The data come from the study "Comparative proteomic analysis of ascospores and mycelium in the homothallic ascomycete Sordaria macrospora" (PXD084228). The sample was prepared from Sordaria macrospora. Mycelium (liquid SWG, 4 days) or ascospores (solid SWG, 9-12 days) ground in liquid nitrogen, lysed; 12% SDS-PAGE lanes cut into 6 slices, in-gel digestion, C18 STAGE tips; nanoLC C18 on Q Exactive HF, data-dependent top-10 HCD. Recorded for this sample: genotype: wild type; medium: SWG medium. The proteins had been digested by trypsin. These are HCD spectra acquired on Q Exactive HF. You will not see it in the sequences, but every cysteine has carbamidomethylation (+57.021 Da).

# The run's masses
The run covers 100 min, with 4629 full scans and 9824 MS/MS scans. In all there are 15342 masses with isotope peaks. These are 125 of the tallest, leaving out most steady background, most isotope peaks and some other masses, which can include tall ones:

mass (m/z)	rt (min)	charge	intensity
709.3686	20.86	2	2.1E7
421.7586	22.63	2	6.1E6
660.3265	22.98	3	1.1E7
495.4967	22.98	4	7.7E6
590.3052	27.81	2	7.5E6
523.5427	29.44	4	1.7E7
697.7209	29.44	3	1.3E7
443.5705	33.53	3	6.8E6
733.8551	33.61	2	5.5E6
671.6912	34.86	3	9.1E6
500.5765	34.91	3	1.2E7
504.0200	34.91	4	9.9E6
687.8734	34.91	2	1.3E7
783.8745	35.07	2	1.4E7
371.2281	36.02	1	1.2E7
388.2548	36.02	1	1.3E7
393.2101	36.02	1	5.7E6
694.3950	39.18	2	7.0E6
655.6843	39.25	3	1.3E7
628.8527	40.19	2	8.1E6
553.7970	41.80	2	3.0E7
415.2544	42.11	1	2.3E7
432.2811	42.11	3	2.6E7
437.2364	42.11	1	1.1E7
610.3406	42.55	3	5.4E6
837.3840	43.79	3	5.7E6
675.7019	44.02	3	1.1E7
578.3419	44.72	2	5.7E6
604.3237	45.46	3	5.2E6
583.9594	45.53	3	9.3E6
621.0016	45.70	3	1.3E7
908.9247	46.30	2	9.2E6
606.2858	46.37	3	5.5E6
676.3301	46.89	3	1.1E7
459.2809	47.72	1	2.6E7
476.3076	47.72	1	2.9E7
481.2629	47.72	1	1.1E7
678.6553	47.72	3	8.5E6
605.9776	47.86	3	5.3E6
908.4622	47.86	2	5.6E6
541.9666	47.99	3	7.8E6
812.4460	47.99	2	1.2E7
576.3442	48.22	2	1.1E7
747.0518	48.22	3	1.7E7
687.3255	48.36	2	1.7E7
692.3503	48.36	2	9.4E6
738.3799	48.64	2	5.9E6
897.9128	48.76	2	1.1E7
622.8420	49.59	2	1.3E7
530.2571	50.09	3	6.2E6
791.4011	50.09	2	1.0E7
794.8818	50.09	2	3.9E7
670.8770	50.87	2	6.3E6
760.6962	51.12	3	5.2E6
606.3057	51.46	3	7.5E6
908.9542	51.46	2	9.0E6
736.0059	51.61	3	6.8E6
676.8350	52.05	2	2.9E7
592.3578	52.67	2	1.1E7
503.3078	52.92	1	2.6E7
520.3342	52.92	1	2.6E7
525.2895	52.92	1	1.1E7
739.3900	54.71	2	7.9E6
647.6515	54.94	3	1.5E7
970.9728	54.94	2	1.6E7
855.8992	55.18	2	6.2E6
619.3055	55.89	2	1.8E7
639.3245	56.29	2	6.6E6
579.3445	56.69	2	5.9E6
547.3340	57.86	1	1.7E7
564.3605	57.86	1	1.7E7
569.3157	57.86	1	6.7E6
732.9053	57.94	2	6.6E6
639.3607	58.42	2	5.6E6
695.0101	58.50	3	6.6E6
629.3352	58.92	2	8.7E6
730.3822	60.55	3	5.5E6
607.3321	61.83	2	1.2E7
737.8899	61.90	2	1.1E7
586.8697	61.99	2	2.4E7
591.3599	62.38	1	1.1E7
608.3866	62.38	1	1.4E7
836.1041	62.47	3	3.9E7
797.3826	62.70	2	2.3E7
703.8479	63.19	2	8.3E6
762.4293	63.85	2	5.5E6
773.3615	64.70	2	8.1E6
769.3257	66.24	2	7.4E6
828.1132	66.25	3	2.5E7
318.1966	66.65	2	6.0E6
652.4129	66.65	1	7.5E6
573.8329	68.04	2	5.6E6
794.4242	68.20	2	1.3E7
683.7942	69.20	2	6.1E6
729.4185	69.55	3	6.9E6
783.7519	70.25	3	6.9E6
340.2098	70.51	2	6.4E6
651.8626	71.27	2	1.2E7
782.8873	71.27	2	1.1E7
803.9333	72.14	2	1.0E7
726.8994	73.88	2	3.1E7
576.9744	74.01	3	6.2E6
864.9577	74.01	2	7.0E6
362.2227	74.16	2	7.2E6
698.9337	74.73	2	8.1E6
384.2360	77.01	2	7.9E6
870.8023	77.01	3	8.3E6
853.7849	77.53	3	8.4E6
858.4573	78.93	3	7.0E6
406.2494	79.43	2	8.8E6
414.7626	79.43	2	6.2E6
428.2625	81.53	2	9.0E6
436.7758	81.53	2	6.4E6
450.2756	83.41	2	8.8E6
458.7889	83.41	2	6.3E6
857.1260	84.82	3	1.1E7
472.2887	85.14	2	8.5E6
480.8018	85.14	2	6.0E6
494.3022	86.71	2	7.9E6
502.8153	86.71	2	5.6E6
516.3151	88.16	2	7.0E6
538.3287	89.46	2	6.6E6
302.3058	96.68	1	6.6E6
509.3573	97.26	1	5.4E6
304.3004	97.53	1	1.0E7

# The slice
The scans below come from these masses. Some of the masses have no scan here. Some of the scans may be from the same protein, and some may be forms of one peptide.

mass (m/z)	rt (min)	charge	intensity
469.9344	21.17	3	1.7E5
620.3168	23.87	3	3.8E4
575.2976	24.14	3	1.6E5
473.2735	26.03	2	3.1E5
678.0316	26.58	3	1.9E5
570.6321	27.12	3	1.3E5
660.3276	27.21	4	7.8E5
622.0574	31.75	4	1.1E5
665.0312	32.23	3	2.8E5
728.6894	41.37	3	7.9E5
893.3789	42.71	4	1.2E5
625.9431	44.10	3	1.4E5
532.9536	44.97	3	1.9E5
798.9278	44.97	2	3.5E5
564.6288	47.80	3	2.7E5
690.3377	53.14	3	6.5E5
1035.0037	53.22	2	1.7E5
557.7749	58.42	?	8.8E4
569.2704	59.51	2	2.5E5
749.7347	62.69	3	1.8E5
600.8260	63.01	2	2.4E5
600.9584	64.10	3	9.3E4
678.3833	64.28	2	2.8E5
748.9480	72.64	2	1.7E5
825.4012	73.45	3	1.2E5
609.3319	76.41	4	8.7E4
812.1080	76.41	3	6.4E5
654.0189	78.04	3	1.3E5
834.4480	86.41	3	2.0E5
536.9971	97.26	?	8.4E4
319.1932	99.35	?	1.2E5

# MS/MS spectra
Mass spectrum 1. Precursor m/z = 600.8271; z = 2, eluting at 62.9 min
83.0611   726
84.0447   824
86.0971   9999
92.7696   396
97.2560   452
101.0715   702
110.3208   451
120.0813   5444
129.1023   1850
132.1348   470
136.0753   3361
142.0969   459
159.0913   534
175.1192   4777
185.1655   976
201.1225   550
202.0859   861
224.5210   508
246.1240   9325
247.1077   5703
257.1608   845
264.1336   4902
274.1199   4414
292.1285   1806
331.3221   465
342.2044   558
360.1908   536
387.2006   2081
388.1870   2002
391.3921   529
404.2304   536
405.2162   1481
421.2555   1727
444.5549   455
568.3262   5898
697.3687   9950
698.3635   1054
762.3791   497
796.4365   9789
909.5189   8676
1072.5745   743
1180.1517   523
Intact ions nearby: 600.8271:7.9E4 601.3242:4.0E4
Ion assignments:
E-H2O immonium 84.04
L/I immonium 86.10
a1 101.07
F immonium 120.08
Y immonium 136.08
y1 175.12
y2-NH3 257.16
a2 264.13
b2-H2O 274.12
b2 292.13
internal LVE 342.20
b3-H2O 387.20
b3-NH3 388.19
y3-NH3 404.23
b3 405.22
y3 421.26
y4 568.33
y5 697.37
b6-H2O 762.38
y6 796.44
y7 909.52
y8 1072.57
ID: QYLVEFFVR (confidence 99%)
From: Importin N-terminal domain-containing protein (SMACR_04697, A0A8S8ZN91)

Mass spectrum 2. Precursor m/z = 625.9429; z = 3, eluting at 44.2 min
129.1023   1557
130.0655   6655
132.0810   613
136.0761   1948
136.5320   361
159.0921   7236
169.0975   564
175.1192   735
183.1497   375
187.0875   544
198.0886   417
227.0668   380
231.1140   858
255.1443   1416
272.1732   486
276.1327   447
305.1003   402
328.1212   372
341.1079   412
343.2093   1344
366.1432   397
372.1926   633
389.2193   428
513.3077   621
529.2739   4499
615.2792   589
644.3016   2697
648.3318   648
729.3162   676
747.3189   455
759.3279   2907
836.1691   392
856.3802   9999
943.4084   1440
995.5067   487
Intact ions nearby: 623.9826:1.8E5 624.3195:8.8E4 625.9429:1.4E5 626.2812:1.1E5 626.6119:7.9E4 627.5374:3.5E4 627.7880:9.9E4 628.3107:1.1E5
Ion assignments:
W immonium 159.09
internal AP 169.10
y1 175.12
y2-NH3 255.14
y2 272.17
b2 276.13
y3 343.21
b3-NH3 372.19
b3 389.22
y5 529.27
b5-H2O 615.28
y6 644.30
b6-H2O 729.32
y7 759.33
y8 856.38
y9 943.41
ID: QFIEDNWSPDDGEAPR (confidence 99%)
From: Importin N-terminal domain-containing protein (SMACR_04697, A0A8S8ZN91)

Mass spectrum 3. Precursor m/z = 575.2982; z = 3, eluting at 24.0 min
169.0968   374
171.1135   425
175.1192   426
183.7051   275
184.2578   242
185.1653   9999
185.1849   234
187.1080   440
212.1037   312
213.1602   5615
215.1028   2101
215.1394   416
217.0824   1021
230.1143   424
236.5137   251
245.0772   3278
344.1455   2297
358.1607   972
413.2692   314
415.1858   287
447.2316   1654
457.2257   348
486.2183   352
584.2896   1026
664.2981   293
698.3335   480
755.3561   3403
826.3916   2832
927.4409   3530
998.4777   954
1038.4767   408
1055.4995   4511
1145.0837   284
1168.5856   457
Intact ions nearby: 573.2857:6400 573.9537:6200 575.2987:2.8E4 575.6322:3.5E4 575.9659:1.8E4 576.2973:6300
Ion assignments:
internal LG 171.11
y1 175.12
a2 185.17
internal VD-CO 187.11
internal GAT-H2O 212.10
b2 213.16
internal VD 215.10
internal DE-CO 217.08
internal GAT 230.11
internal DE 245.08
internal VDE 344.15
internal DEL 358.16
internal DELG 415.19
y4 447.23
y5 584.29
y6 698.33
y7 755.36
y8 826.39
y9 927.44
y10 998.48
y11-NH3 1038.48
y11 1055.50
y12 1168.59
ID: VLVDELGATAGNHSNAR (confidence 99%)
From: Importin N-terminal domain-containing protein (SMACR_04697, A0A8S8ZN91)

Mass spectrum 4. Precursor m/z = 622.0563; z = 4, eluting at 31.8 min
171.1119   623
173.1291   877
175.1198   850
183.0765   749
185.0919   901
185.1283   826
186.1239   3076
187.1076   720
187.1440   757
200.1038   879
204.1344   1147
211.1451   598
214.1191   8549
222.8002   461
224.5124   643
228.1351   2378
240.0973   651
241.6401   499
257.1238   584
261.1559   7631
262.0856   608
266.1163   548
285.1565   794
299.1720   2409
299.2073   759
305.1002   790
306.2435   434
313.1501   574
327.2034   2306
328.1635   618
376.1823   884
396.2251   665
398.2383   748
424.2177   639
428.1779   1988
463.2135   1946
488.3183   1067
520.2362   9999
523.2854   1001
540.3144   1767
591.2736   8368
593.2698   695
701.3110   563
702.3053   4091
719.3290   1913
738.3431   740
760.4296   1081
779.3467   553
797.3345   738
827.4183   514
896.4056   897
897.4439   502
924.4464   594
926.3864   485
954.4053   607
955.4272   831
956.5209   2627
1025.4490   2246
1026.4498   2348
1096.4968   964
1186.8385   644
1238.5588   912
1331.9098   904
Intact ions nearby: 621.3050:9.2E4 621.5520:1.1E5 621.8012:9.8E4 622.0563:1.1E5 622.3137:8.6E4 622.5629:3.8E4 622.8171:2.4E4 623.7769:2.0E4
Ion assignments:
internal VA 171.11
internal AL 185.13
a3 186.12
y2-NH3 187.11
internal AQ 200.10
y2 204.13
b3 214.12
internal LN 228.14
internal QQ 257.12
y3 261.16
internal NVA 285.16
internal ALN 299.17
a4 299.21
b4 327.20
internal AQQ 328.16
y4 376.18
internal ALNV 398.24
b5-NH3 424.22
y5 463.21
y6 520.24
b6-NH3 523.29
b6 540.31
y7 591.27
y8-NH3 702.31
y8 719.33
b9 827.42
ID: AAALNVASESLGHDVEAQQAGSDGGK with an M+3 precursor (confidence 90%)
From: Uncharacterized protein (SMACR_08461, A0A8S8ZEN4)

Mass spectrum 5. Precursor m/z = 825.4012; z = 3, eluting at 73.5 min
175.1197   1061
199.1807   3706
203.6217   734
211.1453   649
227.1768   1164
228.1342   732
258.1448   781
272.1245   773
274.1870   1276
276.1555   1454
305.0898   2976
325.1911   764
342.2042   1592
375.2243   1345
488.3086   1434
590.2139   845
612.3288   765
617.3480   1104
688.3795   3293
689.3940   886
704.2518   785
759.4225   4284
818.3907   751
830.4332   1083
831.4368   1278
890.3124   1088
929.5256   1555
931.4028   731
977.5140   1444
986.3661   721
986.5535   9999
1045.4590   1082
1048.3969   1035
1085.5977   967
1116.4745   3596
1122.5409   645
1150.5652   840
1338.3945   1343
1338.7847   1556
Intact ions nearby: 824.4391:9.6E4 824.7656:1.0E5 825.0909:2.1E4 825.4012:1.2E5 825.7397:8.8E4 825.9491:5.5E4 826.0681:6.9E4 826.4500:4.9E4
Ion assignments:
a2 199.18
b2 227.18
internal GGL 228.13
y2-H2O 258.14
internal DVG 272.12
y2 276.16
b3 342.20
y3 375.22
y4 488.31
internal PTM(+15.99)ED 590.21
y5 617.35
y6 688.38
internal PTM(+15.99)EDN 704.25
y7 759.42
y9 929.53
b8 931.40
y10 986.55
b9 1045.46
b10 1116.47
ID: LLDPTM(+15.99)EDNAASDVGGLAAELVEK (confidence 90%)
From: Importin N-terminal domain-containing protein (SMACR_04697, A0A8S8ZN91)

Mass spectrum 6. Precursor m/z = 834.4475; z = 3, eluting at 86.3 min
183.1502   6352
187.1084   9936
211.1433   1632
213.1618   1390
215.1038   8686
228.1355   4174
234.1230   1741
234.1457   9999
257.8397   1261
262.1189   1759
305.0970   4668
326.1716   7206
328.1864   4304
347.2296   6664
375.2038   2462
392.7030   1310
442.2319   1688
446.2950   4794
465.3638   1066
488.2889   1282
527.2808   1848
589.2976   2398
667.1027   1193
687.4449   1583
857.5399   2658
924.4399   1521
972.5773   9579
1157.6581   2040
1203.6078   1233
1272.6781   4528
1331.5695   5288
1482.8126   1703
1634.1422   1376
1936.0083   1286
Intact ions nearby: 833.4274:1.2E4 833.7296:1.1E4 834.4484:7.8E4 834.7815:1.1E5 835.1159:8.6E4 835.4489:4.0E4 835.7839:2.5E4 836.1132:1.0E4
Ion assignments:
internal PI-CO 183.15
a2 187.11
internal PI 211.14
internal VI 213.16
b2 215.10
internal IN 228.14
internal NF-CO 234.12
y2 234.15
internal NF 262.12
internal PID 326.17
b3 328.19
y3 347.23
internal INF 375.20
b4 442.23
y4 446.30
internal INFL 488.29
b5 589.30
y6 687.44
y8 857.54
y9 972.58
y11 1157.66
y12 1272.68
y14 1482.81
ID: DVINFLSETPIDGQN(+0.98)GLQIVLSK (confidence 99%)
From: Importin N-terminal domain-containing protein (SMACR_04697, A0A8S8ZN91)

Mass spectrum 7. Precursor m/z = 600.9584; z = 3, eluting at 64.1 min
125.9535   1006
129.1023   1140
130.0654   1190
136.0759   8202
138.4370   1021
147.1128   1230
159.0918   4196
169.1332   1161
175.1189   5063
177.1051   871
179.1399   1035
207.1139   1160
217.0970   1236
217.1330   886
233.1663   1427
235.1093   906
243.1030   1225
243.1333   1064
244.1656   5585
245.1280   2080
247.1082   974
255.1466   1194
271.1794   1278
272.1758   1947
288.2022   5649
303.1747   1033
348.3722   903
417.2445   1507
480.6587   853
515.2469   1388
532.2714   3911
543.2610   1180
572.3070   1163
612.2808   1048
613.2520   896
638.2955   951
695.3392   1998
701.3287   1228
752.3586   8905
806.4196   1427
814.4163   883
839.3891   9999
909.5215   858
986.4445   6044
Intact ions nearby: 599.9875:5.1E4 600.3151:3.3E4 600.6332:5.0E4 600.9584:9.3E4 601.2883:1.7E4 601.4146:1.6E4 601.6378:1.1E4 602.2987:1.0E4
Ion assignments:
Y immonium 136.08
W immonium 159.09
y1 175.12
internal FS-CO 207.11
internal FS-H2O 217.10
internal FS 235.11
internal LE 243.13
y2-NH3 271.18
a2 272.18
y2 288.20
y3 417.24
y4-NH3 515.25
y4 532.27
b4 543.26
b5-H2O 612.28
b5-NH3 613.25
y5 695.34
b6 701.33
y6 752.36
b7 814.42
y7 839.39
y8 986.44
ID: WLENSAIFSGYDEIR with an M+1 precursor (confidence 99%)
From: Importin N-terminal domain-containing protein (SMACR_04697, A0A8S8ZN91)

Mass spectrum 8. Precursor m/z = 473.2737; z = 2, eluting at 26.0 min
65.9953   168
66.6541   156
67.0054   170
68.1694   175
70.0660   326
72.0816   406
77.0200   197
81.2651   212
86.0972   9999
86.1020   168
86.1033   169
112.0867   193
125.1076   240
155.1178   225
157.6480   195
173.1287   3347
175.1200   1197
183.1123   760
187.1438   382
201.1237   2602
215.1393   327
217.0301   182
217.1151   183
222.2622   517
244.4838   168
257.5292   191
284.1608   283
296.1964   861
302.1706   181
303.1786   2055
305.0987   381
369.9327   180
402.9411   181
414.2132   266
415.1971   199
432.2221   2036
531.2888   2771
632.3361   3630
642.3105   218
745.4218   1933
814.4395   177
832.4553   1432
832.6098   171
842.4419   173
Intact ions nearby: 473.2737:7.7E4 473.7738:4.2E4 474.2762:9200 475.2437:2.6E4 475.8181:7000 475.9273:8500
Ion assignments:
V immonium 72.08
L/I immonium 86.10
R-NH3 immonium 112.09
a2 173.13
y1 175.12
b2-H2O 183.11
internal LT-CO 187.14
b2 201.12
internal LT 215.14
internal SLT-H2O 284.16
b3-H2O 296.20
internal SLT 302.17
y3 303.18
y4-H2O 414.21
y4-NH3 415.20
y4 432.22
y5 531.29
y6 632.34
y7 745.42
y8-H2O 814.44
y8 832.46
ID: LSLTVEGAR (confidence 99%)
From: Importin N-terminal domain-containing protein (SMACR_04697, A0A8S8ZN91)

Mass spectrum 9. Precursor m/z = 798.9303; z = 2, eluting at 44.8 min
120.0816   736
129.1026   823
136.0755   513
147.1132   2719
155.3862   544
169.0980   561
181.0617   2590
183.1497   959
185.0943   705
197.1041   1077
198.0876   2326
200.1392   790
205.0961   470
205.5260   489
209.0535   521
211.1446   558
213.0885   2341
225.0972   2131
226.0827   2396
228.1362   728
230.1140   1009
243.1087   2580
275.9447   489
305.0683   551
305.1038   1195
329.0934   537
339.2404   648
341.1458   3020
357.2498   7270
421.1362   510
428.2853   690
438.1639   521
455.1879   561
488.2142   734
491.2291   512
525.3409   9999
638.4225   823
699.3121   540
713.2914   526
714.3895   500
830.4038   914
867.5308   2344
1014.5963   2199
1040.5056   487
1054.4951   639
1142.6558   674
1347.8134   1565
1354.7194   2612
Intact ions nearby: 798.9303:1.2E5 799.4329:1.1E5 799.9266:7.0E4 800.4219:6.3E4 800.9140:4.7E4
Ion assignments:
F immonium 120.08
y1-H2O 129.10
y1 147.11
internal PA 169.10
internal IP-CO 183.15
internal IP 211.14
internal PD 213.09
b2-H2O 225.10
b2-NH3 226.08
internal TQ 230.11
b2 243.11
y3-H2O 339.24
internal PDQ 341.15
y3 357.25
y4 428.29
b4-NH3 438.16
b4 455.19
internal PDQF 488.21
y5 525.34
y6 638.42
b6-NH3 713.29
y8 867.53
y9 1014.60
b9-H2O 1054.50
y10 1142.66
ID: QNPDQFTQIPAPLK (confidence 90%)
From: Importin N-terminal domain-containing protein (SMACR_04697, A0A8S8ZN91)

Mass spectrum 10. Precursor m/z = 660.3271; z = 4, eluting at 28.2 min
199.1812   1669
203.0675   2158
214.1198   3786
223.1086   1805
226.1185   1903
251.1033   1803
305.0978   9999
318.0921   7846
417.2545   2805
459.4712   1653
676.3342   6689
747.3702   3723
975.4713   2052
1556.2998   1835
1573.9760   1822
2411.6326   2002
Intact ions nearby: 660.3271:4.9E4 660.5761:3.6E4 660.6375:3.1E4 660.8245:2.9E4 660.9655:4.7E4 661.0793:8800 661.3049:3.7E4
Ion assignments:
b3 214.12
y7+++ 226.12
y4 417.25
y7 676.33
y8 747.37
ID: AAALNVASESLGHDVEAQQAGSDGGKR (confidence 60%)
From: Uncharacterized protein (SMACR_08461, A0A8S8ZEN4), if the peptide is right

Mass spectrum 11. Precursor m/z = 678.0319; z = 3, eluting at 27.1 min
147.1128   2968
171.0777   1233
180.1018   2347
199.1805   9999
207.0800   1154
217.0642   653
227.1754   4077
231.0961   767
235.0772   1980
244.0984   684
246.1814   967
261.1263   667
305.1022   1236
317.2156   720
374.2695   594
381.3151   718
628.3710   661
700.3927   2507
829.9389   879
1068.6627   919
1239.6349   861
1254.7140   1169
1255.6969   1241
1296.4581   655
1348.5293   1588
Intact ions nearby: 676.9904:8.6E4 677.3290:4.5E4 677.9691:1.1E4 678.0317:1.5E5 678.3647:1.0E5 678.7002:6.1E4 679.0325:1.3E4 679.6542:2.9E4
Ion assignments:
y1 147.11
a2 199.18
b2 227.18
internal TE 231.10
y2 246.18
internal LM(+15.99) 261.13
y3 317.22
y7 700.39
y16++ 829.94
y10 1068.66
y12 1254.71
ID: LLM(+15.99)SSTEGEVLRPGTQAVK (confidence 90%)
From: Importin N-terminal domain-containing protein (SMACR_04697, A0A8S8ZN91)

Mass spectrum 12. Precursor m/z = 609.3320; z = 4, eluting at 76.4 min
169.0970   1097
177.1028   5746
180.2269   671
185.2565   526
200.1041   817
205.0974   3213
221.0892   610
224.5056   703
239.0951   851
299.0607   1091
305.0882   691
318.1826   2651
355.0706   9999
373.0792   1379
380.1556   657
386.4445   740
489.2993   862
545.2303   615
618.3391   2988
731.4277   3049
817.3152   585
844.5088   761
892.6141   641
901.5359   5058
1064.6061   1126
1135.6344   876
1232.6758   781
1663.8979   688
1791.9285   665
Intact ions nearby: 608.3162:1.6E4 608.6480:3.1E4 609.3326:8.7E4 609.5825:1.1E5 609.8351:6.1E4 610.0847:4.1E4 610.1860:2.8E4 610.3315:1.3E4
Ion assignments:
internal PA 169.10
a2 177.10
internal QA 200.10
b2 205.10
b3 318.18
y4 489.30
y5 618.34
y6 731.43
y7 844.51
y8 901.54
y9 1064.61
y10 1135.63
y11 1232.68
ID: GFLAGAALSQAAGSPAYGLLEQTIK (confidence 90%)
From: Importin N-terminal domain-containing protein (SMACR_04697, A0A8S8ZN91)

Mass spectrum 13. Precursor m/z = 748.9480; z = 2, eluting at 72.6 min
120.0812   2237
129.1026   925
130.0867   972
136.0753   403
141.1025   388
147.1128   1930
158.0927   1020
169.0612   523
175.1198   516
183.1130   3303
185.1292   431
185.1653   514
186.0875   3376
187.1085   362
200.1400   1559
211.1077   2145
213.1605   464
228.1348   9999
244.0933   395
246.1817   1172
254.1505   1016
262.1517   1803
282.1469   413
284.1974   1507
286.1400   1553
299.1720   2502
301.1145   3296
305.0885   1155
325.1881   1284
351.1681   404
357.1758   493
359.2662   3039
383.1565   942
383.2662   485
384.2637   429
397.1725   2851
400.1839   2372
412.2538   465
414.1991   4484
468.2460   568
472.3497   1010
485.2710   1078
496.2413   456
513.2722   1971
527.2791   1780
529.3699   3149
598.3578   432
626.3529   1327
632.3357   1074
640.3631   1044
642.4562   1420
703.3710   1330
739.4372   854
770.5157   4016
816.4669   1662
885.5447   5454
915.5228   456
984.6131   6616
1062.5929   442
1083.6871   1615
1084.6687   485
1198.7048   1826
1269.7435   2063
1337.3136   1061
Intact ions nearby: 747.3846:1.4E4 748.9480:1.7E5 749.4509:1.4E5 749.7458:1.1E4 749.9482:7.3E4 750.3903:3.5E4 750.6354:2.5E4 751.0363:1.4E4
Ion assignments:
y1-H2O 129.10
y1-NH3 130.09
y1 147.11
internal NA-CO 158.09
internal AL 185.13
internal LV-CO 185.17
internal NA 186.09
a2 200.14
b2-NH3 211.11
internal LV 213.16
b2 228.13
internal DGA 244.09
y2 246.18
b3-NH3 282.15
internal LGI 284.20
internal ADV 286.14
b3 299.17
internal NAD 301.11
internal DGAL 357.18
y3 359.27
internal GILV 383.27
b4-NH3 397.17
internal NADV 400.18
b4 414.20
y4 472.35
a5 485.27
b5-NH3 496.24
b5 513.27
y5 529.37
y6 642.46
y8 770.52
y9 885.54
y10 984.61
y11 1083.69
y12 1198.70
y13 1269.74
ID: LNADVVDGALGILVK (confidence 90%)
From: Cullin-1 (SMACR_07196, A0A8S8ZRM1)

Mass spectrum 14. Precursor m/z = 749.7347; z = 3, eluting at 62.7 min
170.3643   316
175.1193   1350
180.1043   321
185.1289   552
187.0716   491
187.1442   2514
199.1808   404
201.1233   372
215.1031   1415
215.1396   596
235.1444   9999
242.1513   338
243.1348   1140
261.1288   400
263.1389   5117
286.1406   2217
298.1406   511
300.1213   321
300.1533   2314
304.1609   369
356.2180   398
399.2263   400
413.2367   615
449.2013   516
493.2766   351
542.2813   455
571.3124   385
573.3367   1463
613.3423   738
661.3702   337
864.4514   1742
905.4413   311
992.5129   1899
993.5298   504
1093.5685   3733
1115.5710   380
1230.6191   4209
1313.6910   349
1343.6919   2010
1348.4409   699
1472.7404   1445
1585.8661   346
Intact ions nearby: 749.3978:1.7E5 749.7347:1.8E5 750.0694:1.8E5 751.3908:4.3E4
Ion assignments:
y1 175.12
internal AL 185.13
internal DA 187.07
internal VD 215.10
internal LE-CO 215.14
a2 235.14
internal LE 243.13
b2 263.14
internal VDA 286.14
internal DAL 300.15
y2 304.16
internal LLE 356.22
internal DALL 413.24
internal YVDA 449.20
internal LEIH 493.28
y5 573.34
y7 864.45
y8 992.51
y9 1093.57
y10 1230.62
y11 1343.69
y12 1472.74
ID: VYVDALLEIHTQYQGLVER with an M+1 precursor (confidence 99%)
From: Cullin-1 (SMACR_07196, A0A8S8ZRM1)

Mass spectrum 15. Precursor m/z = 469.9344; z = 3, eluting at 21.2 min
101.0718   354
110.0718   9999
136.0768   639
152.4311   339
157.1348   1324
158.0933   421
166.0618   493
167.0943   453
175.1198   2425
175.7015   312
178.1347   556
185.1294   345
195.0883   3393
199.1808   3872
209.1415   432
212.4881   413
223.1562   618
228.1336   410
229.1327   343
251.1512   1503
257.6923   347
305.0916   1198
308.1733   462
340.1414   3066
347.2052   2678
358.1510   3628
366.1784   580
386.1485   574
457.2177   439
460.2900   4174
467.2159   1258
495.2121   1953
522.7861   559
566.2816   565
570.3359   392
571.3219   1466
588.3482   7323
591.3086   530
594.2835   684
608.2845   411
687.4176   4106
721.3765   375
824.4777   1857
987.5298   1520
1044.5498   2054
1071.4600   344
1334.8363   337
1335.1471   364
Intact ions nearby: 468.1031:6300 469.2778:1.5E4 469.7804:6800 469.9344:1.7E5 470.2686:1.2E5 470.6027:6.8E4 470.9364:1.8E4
Ion assignments:
Q immonium 101.07
H immonium 110.07
Y immonium 136.08
y1-NH3 158.09
internal HG-CO 167.09
y1 175.12
internal HG 195.09
a2 199.18
internal LH-CO 223.16
internal VQ 228.13
y2-NH3 229.13
internal LH 251.15
internal LHG 308.17
y3 347.21
internal HGY 358.15
internal GYHV 457.22
y4 460.29
internal HGYH 495.21
y9++ 522.79
y5-H2O 570.34
y5-NH3 571.32
y5 588.35
y10++ 591.31
y6 687.42
b6 721.38
y7 824.48
ID: ILHGYHVQITAR (confidence 99%)
From: Uncharacterized protein (SMACR_08461, A0A8S8ZEN4)

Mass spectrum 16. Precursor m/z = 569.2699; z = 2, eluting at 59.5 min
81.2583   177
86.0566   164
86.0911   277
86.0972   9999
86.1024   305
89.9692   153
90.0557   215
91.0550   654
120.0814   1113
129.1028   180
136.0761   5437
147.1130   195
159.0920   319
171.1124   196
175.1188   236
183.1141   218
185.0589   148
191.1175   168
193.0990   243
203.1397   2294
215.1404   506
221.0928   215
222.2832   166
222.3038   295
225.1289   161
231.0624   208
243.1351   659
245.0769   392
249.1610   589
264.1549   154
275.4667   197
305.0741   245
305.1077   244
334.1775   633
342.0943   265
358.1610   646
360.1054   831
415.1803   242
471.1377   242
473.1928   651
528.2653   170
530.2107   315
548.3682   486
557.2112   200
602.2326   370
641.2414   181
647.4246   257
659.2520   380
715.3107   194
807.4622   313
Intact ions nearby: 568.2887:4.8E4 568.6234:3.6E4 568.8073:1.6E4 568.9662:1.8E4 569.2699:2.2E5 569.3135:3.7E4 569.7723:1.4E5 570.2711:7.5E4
Ion assignments:
L/I immonium 86.10
y1 90.06
Y immonium 136.08
internal LG 171.11
internal GY-CO 193.10
y2 203.14
a2 215.14
internal GY 221.09
internal DD 231.06
b2 243.14
internal ED 245.08
internal LGY 334.18
internal EDD-H2O 342.09
b3 358.16
internal EDD 360.11
b4 473.19
b5 602.23
b6 715.31
ID: LEDDELGYLA (confidence 99%)
From: Cullin-1 (SMACR_07196, A0A8S8ZRM1)

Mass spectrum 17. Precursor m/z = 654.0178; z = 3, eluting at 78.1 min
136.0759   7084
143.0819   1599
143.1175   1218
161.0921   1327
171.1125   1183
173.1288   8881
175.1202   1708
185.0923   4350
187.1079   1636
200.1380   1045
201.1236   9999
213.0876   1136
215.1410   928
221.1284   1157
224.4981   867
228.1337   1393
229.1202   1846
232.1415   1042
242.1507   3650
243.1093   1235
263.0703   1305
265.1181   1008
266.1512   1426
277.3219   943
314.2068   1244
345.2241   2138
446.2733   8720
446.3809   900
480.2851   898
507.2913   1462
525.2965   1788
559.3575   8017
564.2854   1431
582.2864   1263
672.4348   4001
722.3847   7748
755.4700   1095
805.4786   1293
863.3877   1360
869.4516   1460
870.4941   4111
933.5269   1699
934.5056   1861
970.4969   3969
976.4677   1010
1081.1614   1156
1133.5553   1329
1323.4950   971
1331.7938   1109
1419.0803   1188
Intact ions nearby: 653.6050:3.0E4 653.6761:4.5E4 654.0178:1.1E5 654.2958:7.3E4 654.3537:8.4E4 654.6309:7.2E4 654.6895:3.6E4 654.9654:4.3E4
Ion assignments:
a2 173.13
y1 175.12
b2 201.12
y2 232.14
b3 314.21
y3 345.22
y4 446.27
y5 559.36
y6 672.43
y8 934.51
ID: TVLQPDSTALDM(+15.99)LLTLGR (confidence 99%)
From: Importin N-terminal domain-containing protein (SMACR_04697, A0A8S8ZN91)

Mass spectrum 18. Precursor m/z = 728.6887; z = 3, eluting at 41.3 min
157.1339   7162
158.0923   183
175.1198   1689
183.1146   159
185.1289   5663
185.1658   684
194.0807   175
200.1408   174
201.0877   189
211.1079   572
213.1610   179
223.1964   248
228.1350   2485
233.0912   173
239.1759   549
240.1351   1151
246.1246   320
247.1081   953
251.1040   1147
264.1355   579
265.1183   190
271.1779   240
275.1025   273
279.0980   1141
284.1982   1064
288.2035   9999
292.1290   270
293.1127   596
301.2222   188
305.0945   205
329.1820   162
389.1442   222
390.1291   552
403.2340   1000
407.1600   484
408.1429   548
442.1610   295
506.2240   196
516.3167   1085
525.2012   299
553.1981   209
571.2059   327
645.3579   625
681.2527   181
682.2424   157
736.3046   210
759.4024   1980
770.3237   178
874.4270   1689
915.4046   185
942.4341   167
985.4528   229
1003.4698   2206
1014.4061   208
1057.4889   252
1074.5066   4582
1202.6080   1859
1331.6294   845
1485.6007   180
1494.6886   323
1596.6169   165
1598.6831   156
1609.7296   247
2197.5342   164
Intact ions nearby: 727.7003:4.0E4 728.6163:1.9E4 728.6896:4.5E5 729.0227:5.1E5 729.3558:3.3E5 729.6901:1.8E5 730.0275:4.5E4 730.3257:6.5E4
Ion assignments:
a2 157.13
y1-NH3 158.09
y1 175.12
b2 185.13
internal LV-CO 185.17
internal KA 200.14
internal AE 201.09
internal LV 213.16
internal VQ 228.14
internal YD-CO 251.10
internal QY-CO 264.14
internal YE-CO 265.12
y2-NH3 271.18
internal YE-H2O 275.10
internal YD 279.10
b3 284.20
y2 288.20
internal QY 292.13
internal YE 293.11
internal EKA 329.18
internal DYE-H2O 390.13
y3 403.23
internal QYD 407.16
internal DYE 408.14
internal YDY 442.16
internal VQYD 506.22
y4 516.32
internal YDYE 571.21
y5 645.36
y6 759.40
y7 874.43
y15-NH3++ 942.43
y8-H2O 985.45
y8 1003.47
y9-NH3 1057.49
y9 1074.51
y10 1202.61
y11 1331.63
y12 1494.69
y13 1609.73
ID: ALVQYDYEKAEDNEIDLR (confidence 99%)
From: Uncharacterized protein (SMACR_08461, A0A8S8ZEN4)

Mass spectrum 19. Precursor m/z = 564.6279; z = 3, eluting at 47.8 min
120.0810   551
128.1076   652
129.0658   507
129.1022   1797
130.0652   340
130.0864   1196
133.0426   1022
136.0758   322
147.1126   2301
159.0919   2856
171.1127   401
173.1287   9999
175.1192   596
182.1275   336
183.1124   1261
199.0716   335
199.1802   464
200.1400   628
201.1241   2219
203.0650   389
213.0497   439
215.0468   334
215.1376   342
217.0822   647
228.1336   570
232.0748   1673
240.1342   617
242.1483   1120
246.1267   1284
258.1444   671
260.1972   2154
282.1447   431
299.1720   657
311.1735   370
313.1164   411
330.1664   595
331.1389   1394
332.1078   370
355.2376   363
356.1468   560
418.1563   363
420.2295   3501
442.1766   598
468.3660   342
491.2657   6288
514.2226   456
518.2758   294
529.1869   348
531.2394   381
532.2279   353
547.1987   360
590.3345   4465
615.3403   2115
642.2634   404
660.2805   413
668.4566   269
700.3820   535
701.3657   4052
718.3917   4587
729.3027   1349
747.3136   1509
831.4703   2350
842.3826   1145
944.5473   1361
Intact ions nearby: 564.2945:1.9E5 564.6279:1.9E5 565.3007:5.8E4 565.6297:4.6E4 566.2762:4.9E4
Ion assignments:
internal GA 129.07
y1-H2O 129.10
y1-NH3 130.09
C(cam) immonium 133.04
y1 147.11
internal VA 171.11
a2 173.13
b2-H2O 183.11
internal SE-H2O 199.07
internal QV-CO 200.14
b2 201.12
internal SD 203.07
internal SE 217.08
internal QV 228.13
internal AC 232.07
b3-H2O 240.13
internal IQ 242.15
b3 258.14
y2 260.20
internal QVA 299.17
b4-H2O 311.17
internal SEL 330.17
internal DSE 332.11
y3 420.23
y4 491.27
b6 531.24
y5 590.33
y6-NH3 701.37
y6 718.39
b8-H2O 729.30
b8 747.31
y7 831.47
b9-H2O 842.38
y8 944.55
ID: TVGASDSELIQVACIK with an M+1 precursor (confidence 99%)
From: Importin N-terminal domain-containing protein (SMACR_04697, A0A8S8ZN91)

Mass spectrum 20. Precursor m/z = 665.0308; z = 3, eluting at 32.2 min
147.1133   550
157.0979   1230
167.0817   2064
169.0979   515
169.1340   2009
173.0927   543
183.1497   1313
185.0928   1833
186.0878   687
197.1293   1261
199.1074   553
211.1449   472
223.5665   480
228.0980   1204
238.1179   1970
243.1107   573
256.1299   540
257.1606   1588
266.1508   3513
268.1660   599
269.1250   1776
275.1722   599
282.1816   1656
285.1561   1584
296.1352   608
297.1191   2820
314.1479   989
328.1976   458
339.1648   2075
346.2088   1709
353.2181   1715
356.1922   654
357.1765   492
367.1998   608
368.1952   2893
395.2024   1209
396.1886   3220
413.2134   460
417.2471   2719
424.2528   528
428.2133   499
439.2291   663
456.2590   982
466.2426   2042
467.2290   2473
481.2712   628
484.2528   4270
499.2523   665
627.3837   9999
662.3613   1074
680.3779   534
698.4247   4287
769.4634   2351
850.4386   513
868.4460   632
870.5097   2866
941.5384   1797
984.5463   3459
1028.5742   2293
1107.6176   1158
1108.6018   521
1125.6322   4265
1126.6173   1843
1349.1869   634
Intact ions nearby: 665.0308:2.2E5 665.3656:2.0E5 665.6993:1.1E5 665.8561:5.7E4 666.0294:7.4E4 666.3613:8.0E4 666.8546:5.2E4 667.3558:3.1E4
Ion assignments:
y1 147.11
internal PS-CO 157.10
internal PS-H2O 167.08
internal AP 169.10
internal PV-CO 169.13
internal AT 173.09
internal PI-CO 183.15
internal PS 185.09
b2 186.09
internal PV 197.13
internal TP 199.11
internal PI 211.14
internal PSA-H2O 238.12
b3 243.11
internal PSA 256.13
y2-H2O 257.16
internal VAP 268.17
y2 275.17
internal API 282.18
internal GGAV 285.16
b4-H2O 296.14
b4-NH3 297.12
b4 314.15
y3-H2O 328.20
y3 346.21
internal AAPI 353.22
internal TPSA 357.18
b5-H2O 395.20
b5-NH3 396.19
b5 413.21
y4 417.25
internal PSATA 428.21
a6 456.26
b6-H2O 466.24
b6-NH3 467.23
b6 484.25
internal PSATAA 499.25
y6 627.38
b8-H2O 662.36
b8 680.38
y7 698.42
y8 769.46
b10-H2O 850.44
b10 868.45
y9 870.51
y10 941.54
y11 1028.57
y12-H2O 1107.62
y12-NH3 1108.60
y12 1125.63
ID: QGGAVAPVSTPSATAAPIAAQK (confidence 99%)
From: Uncharacterized protein (SMACR_08461, A0A8S8ZEN4)

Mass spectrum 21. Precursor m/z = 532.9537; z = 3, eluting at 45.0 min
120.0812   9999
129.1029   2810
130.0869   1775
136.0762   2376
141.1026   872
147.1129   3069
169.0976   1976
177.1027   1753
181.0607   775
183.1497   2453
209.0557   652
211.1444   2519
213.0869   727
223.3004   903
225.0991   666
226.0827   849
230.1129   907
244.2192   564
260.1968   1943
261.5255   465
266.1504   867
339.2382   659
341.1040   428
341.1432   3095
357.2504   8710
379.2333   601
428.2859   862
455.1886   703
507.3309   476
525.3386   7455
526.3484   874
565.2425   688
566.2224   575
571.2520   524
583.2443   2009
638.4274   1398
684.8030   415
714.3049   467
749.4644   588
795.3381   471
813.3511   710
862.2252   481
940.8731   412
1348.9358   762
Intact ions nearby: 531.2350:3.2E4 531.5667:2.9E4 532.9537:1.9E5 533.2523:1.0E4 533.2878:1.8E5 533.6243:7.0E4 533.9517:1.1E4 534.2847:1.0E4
The same neutral mass as scan 9, at another charge and at about the same time. Shared peaks include that scan's b4, y1, y3, y4, y5 and y6.
Ion assignments:
F immonium 120.08
y1-H2O 129.10
y1-NH3 130.09
internal PA-CO 141.10
y1 147.11
internal PA 169.10
internal IP-CO 183.15
internal IP 211.14
internal PD 213.09
b2-H2O 225.10
b2-NH3 226.08
internal TQ 230.11
y2 260.20
internal PAP 266.15
y3-H2O 339.24
internal PDQ 341.14
y3 357.25
internal IPAP 379.23
y4 428.29
b4 455.19
y5 525.34
b5-H2O 565.24
b5-NH3 566.22
b5 583.24
y6 638.43
y7-NH3 749.46
b7-H2O 813.35
ID: QNPDQFTQIPAPLK (confidence 99%)
From: Importin N-terminal domain-containing protein (SMACR_04697, A0A8S8ZN91)

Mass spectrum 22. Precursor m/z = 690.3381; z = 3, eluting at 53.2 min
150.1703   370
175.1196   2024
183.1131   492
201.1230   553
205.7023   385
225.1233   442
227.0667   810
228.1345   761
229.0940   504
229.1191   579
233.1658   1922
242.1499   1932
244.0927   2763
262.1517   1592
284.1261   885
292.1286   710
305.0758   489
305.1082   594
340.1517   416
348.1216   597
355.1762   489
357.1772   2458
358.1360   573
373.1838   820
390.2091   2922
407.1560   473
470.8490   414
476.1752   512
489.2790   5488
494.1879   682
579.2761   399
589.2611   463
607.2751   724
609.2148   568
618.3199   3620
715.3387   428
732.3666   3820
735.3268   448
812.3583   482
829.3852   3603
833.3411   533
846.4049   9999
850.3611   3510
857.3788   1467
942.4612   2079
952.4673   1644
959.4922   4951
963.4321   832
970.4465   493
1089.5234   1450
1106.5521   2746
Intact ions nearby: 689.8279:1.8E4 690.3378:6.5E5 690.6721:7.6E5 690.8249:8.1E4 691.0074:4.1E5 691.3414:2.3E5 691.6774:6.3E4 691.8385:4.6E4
Ion assignments:
y1 175.12
internal DL-CO 201.12
b2-NH3 225.12
internal IN 228.13
internal NN 229.09
internal DL 229.12
b2 242.15
internal QD 244.09
y2 262.15
internal YQ 292.13
b3-NH3 340.15
b3 357.18
internal NNE 358.14
y3-NH3 373.18
y3 390.21
internal YQD 407.16
y4 489.28
internal QDSY 494.19
a5 579.28
b5-H2O 589.26
b5 607.28
y5 618.32
y6-NH3 715.34
y6 732.37
b6 735.33
y7-NH3 829.39
b7-NH3 833.34
y7 846.40
b7 850.36
y8-NH3 942.46
y8 959.49
b8 963.43
y9-NH3 1089.52
y9 1106.55
ID: LQDSYQDLFINNEVQSR (confidence 99%)
From: Importin N-terminal domain-containing protein (SMACR_04697, A0A8S8ZN91)

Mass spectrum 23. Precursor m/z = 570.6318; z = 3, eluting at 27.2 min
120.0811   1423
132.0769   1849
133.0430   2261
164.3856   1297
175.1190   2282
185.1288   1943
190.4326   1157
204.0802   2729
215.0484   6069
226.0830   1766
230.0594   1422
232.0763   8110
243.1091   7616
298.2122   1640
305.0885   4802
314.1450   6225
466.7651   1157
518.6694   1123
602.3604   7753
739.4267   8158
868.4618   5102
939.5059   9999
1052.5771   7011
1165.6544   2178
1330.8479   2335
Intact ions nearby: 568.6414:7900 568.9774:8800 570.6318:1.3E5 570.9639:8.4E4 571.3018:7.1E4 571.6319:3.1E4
Ion assignments:
C(cam) immonium 133.04
y1 175.12
internal AL 185.13
a2 204.08
b2 232.08
internal NQ 243.11
internal ALI 298.21
internal NQA 314.15
y5 602.36
y6 739.43
y7 868.46
y8 939.51
y9 1052.58
y10 1165.65
ID: ACNQALIAEHSNILR (confidence 99%)
From: Cullin-1 (SMACR_07196, A0A8S8ZRM1)

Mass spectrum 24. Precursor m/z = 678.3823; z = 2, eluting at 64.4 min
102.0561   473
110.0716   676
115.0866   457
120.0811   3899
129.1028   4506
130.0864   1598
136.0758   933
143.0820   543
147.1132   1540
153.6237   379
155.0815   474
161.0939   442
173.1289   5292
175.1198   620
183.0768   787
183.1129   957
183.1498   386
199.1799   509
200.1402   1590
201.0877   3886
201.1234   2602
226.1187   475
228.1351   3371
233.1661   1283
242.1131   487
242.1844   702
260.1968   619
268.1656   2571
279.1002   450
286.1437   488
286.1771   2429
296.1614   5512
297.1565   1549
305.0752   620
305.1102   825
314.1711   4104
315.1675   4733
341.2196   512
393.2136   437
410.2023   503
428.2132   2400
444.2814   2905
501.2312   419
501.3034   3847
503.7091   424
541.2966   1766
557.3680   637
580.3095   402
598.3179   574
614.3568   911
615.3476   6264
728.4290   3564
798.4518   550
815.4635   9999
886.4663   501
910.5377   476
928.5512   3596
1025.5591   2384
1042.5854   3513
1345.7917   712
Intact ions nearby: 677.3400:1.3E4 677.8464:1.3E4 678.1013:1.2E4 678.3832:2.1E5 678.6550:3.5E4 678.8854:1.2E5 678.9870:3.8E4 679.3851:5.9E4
Ion assignments:
y1-H2O 129.10
y1-NH3 130.09
y1 147.11
internal GP 155.08
internal SL-CO 173.13
b2-H2O 183.08
internal SL-H2O 183.11
internal LN-CO 200.14
b2 201.09
internal SL 201.12
internal LN 228.14
internal GPS 242.11
y2-H2O 242.18
y2 260.20
a3 286.18
b3-H2O 296.16
internal SLN-H2O 297.16
b3 314.17
internal SLN 315.17
internal LNL 341.22
b4-H2O 410.20
b4 428.21
y4 444.28
y5 501.30
b5 541.30
y6-NH3 598.32
y6 615.35
y7 728.43
y8 815.46
y9-H2O 910.54
y9 928.55
y10-NH3 1025.56
y10 1042.59
ID: (+42.01)-ASLNLSINGPSIK (confidence 99%)
From: Uncharacterized protein (SMACR_08461, A0A8S8ZEN4)

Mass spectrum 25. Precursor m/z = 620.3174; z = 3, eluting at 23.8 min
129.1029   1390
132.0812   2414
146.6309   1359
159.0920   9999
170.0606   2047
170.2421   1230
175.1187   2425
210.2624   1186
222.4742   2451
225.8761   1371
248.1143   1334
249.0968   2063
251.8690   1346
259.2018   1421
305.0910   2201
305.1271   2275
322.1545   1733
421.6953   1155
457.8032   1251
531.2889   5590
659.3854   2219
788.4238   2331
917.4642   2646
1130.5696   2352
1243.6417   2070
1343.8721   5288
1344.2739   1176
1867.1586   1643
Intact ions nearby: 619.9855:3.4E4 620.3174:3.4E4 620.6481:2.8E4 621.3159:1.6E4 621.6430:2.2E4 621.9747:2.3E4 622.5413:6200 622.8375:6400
Ion assignments:
W immonium 159.09
y1 175.12
a2 322.15
b6++ 421.70
y4 531.29
y5 659.39
y6 788.42
y7 917.46
y9 1130.57
y10 1243.64
ID: WYQHLNVEEKENLR with an M+1 precursor (confidence 99%)
From: Importin N-terminal domain-containing protein (SMACR_04697, A0A8S8ZN91)

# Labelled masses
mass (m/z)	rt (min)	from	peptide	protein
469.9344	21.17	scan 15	ILHGYHVQITAR	Uncharacterized protein (A0A8S8ZEN4)
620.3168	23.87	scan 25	WYQHLNVEEKENLR with an M+1 precursor	Importin N-terminal domain-containing protein (A0A8S8ZN91)
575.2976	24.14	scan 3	VLVDELGATAGNHSNAR	Importin N-terminal domain-containing protein (A0A8S8ZN91)
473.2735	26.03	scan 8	LSLTVEGAR	Importin N-terminal domain-containing protein (A0A8S8ZN91)
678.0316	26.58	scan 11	LLM(+15.99)SSTEGEVLRPGTQAVK	Importin N-terminal domain-containing protein (A0A8S8ZN91)
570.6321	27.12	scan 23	ACNQALIAEHSNILR	Cullin-1 (A0A8S8ZRM1)
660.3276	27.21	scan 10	AAALNVASESLGHDVEAQQAGSDGGKR (uncertain)	Uncharacterized protein (A0A8S8ZEN4), if the peptide is right
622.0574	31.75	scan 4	AAALNVASESLGHDVEAQQAGSDGGK with an M+3 precursor	Uncharacterized protein (A0A8S8ZEN4)
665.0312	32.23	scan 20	QGGAVAPVSTPSATAAPIAAQK	Uncharacterized protein (A0A8S8ZEN4)
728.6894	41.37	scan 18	ALVQYDYEKAEDNEIDLR	Uncharacterized protein (A0A8S8ZEN4)
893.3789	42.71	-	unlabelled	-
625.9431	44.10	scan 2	QFIEDNWSPDDGEAPR	Importin N-terminal domain-containing protein (A0A8S8ZN91)
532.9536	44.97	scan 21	QNPDQFTQIPAPLK	Importin N-terminal domain-containing protein (A0A8S8ZN91)
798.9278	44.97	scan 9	QNPDQFTQIPAPLK	Importin N-terminal domain-containing protein (A0A8S8ZN91)
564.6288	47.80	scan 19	TVGASDSELIQVACIK with an M+1 precursor	Importin N-terminal domain-containing protein (A0A8S8ZN91)
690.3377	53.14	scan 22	LQDSYQDLFINNEVQSR	Importin N-terminal domain-containing protein (A0A8S8ZN91)
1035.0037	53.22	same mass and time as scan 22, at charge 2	LQDSYQDLFINNEVQSR	Importin N-terminal domain-containing protein (A0A8S8ZN91)
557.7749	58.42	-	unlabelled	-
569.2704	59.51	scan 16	LEDDELGYLA	Cullin-1 (A0A8S8ZRM1)
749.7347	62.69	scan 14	VYVDALLEIHTQYQGLVER with an M+1 precursor	Cullin-1 (A0A8S8ZRM1)
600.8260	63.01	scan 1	QYLVEFFVR	Importin N-terminal domain-containing protein (A0A8S8ZN91)
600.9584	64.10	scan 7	WLENSAIFSGYDEIR with an M+1 precursor	Importin N-terminal domain-containing protein (A0A8S8ZN91)
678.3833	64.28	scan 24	(+42.01)-ASLNLSINGPSIK	Uncharacterized protein (A0A8S8ZEN4)
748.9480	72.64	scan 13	LNADVVDGALGILVK	Cullin-1 (A0A8S8ZRM1)
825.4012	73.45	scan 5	LLDPTM(+15.99)EDNAASDVGGLAAELVEK	Importin N-terminal domain-containing protein (A0A8S8ZN91)
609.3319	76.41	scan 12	GFLAGAALSQAAGSPAYGLLEQTIK	Importin N-terminal domain-containing protein (A0A8S8ZN91)
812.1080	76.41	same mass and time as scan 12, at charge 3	GFLAGAALSQAAGSPAYGLLEQTIK	Importin N-terminal domain-containing protein (A0A8S8ZN91)
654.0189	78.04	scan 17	TVLQPDSTALDM(+15.99)LLTLGR	Importin N-terminal domain-containing protein (A0A8S8ZN91)
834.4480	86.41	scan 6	DVINFLSETPIDGQN(+0.98)GLQIVLSK	Importin N-terminal domain-containing protein (A0A8S8ZN91)
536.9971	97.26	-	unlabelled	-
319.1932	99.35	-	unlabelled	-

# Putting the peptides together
- Scans 1, 2, 3, 5, 6, 7, 8, 9, 11, 12, 17, 19, 21, 22 and 25: 14 peptides of Importin N-terminal domain-containing protein (SMACR_04697, A0A8S8ZN91). These scans cover residues 66-81, 297-313, 495-535, 593-610, 699-717, 749-772, 812-858, 900-913, 917-933, 994-1002 and 1015-1028 of its 1033 residues.
- Scans 4, 15, 18, 20 and 24: 5 peptides of Uncharacterized protein (SMACR_08461, A0A8S8ZEN4). These scans cover residues 2-14, 126-137, 409-430, 620-645 and 647-664 of its 797 residues. Scan 10 may belong here too.
- Scans 13, 14, 16 and 23: 4 peptides of Cullin-1 (SMACR_07196, A0A8S8ZRM1). These scans cover residues 291-305, 367-385, 637-651 and 767-776 of its 776 residues.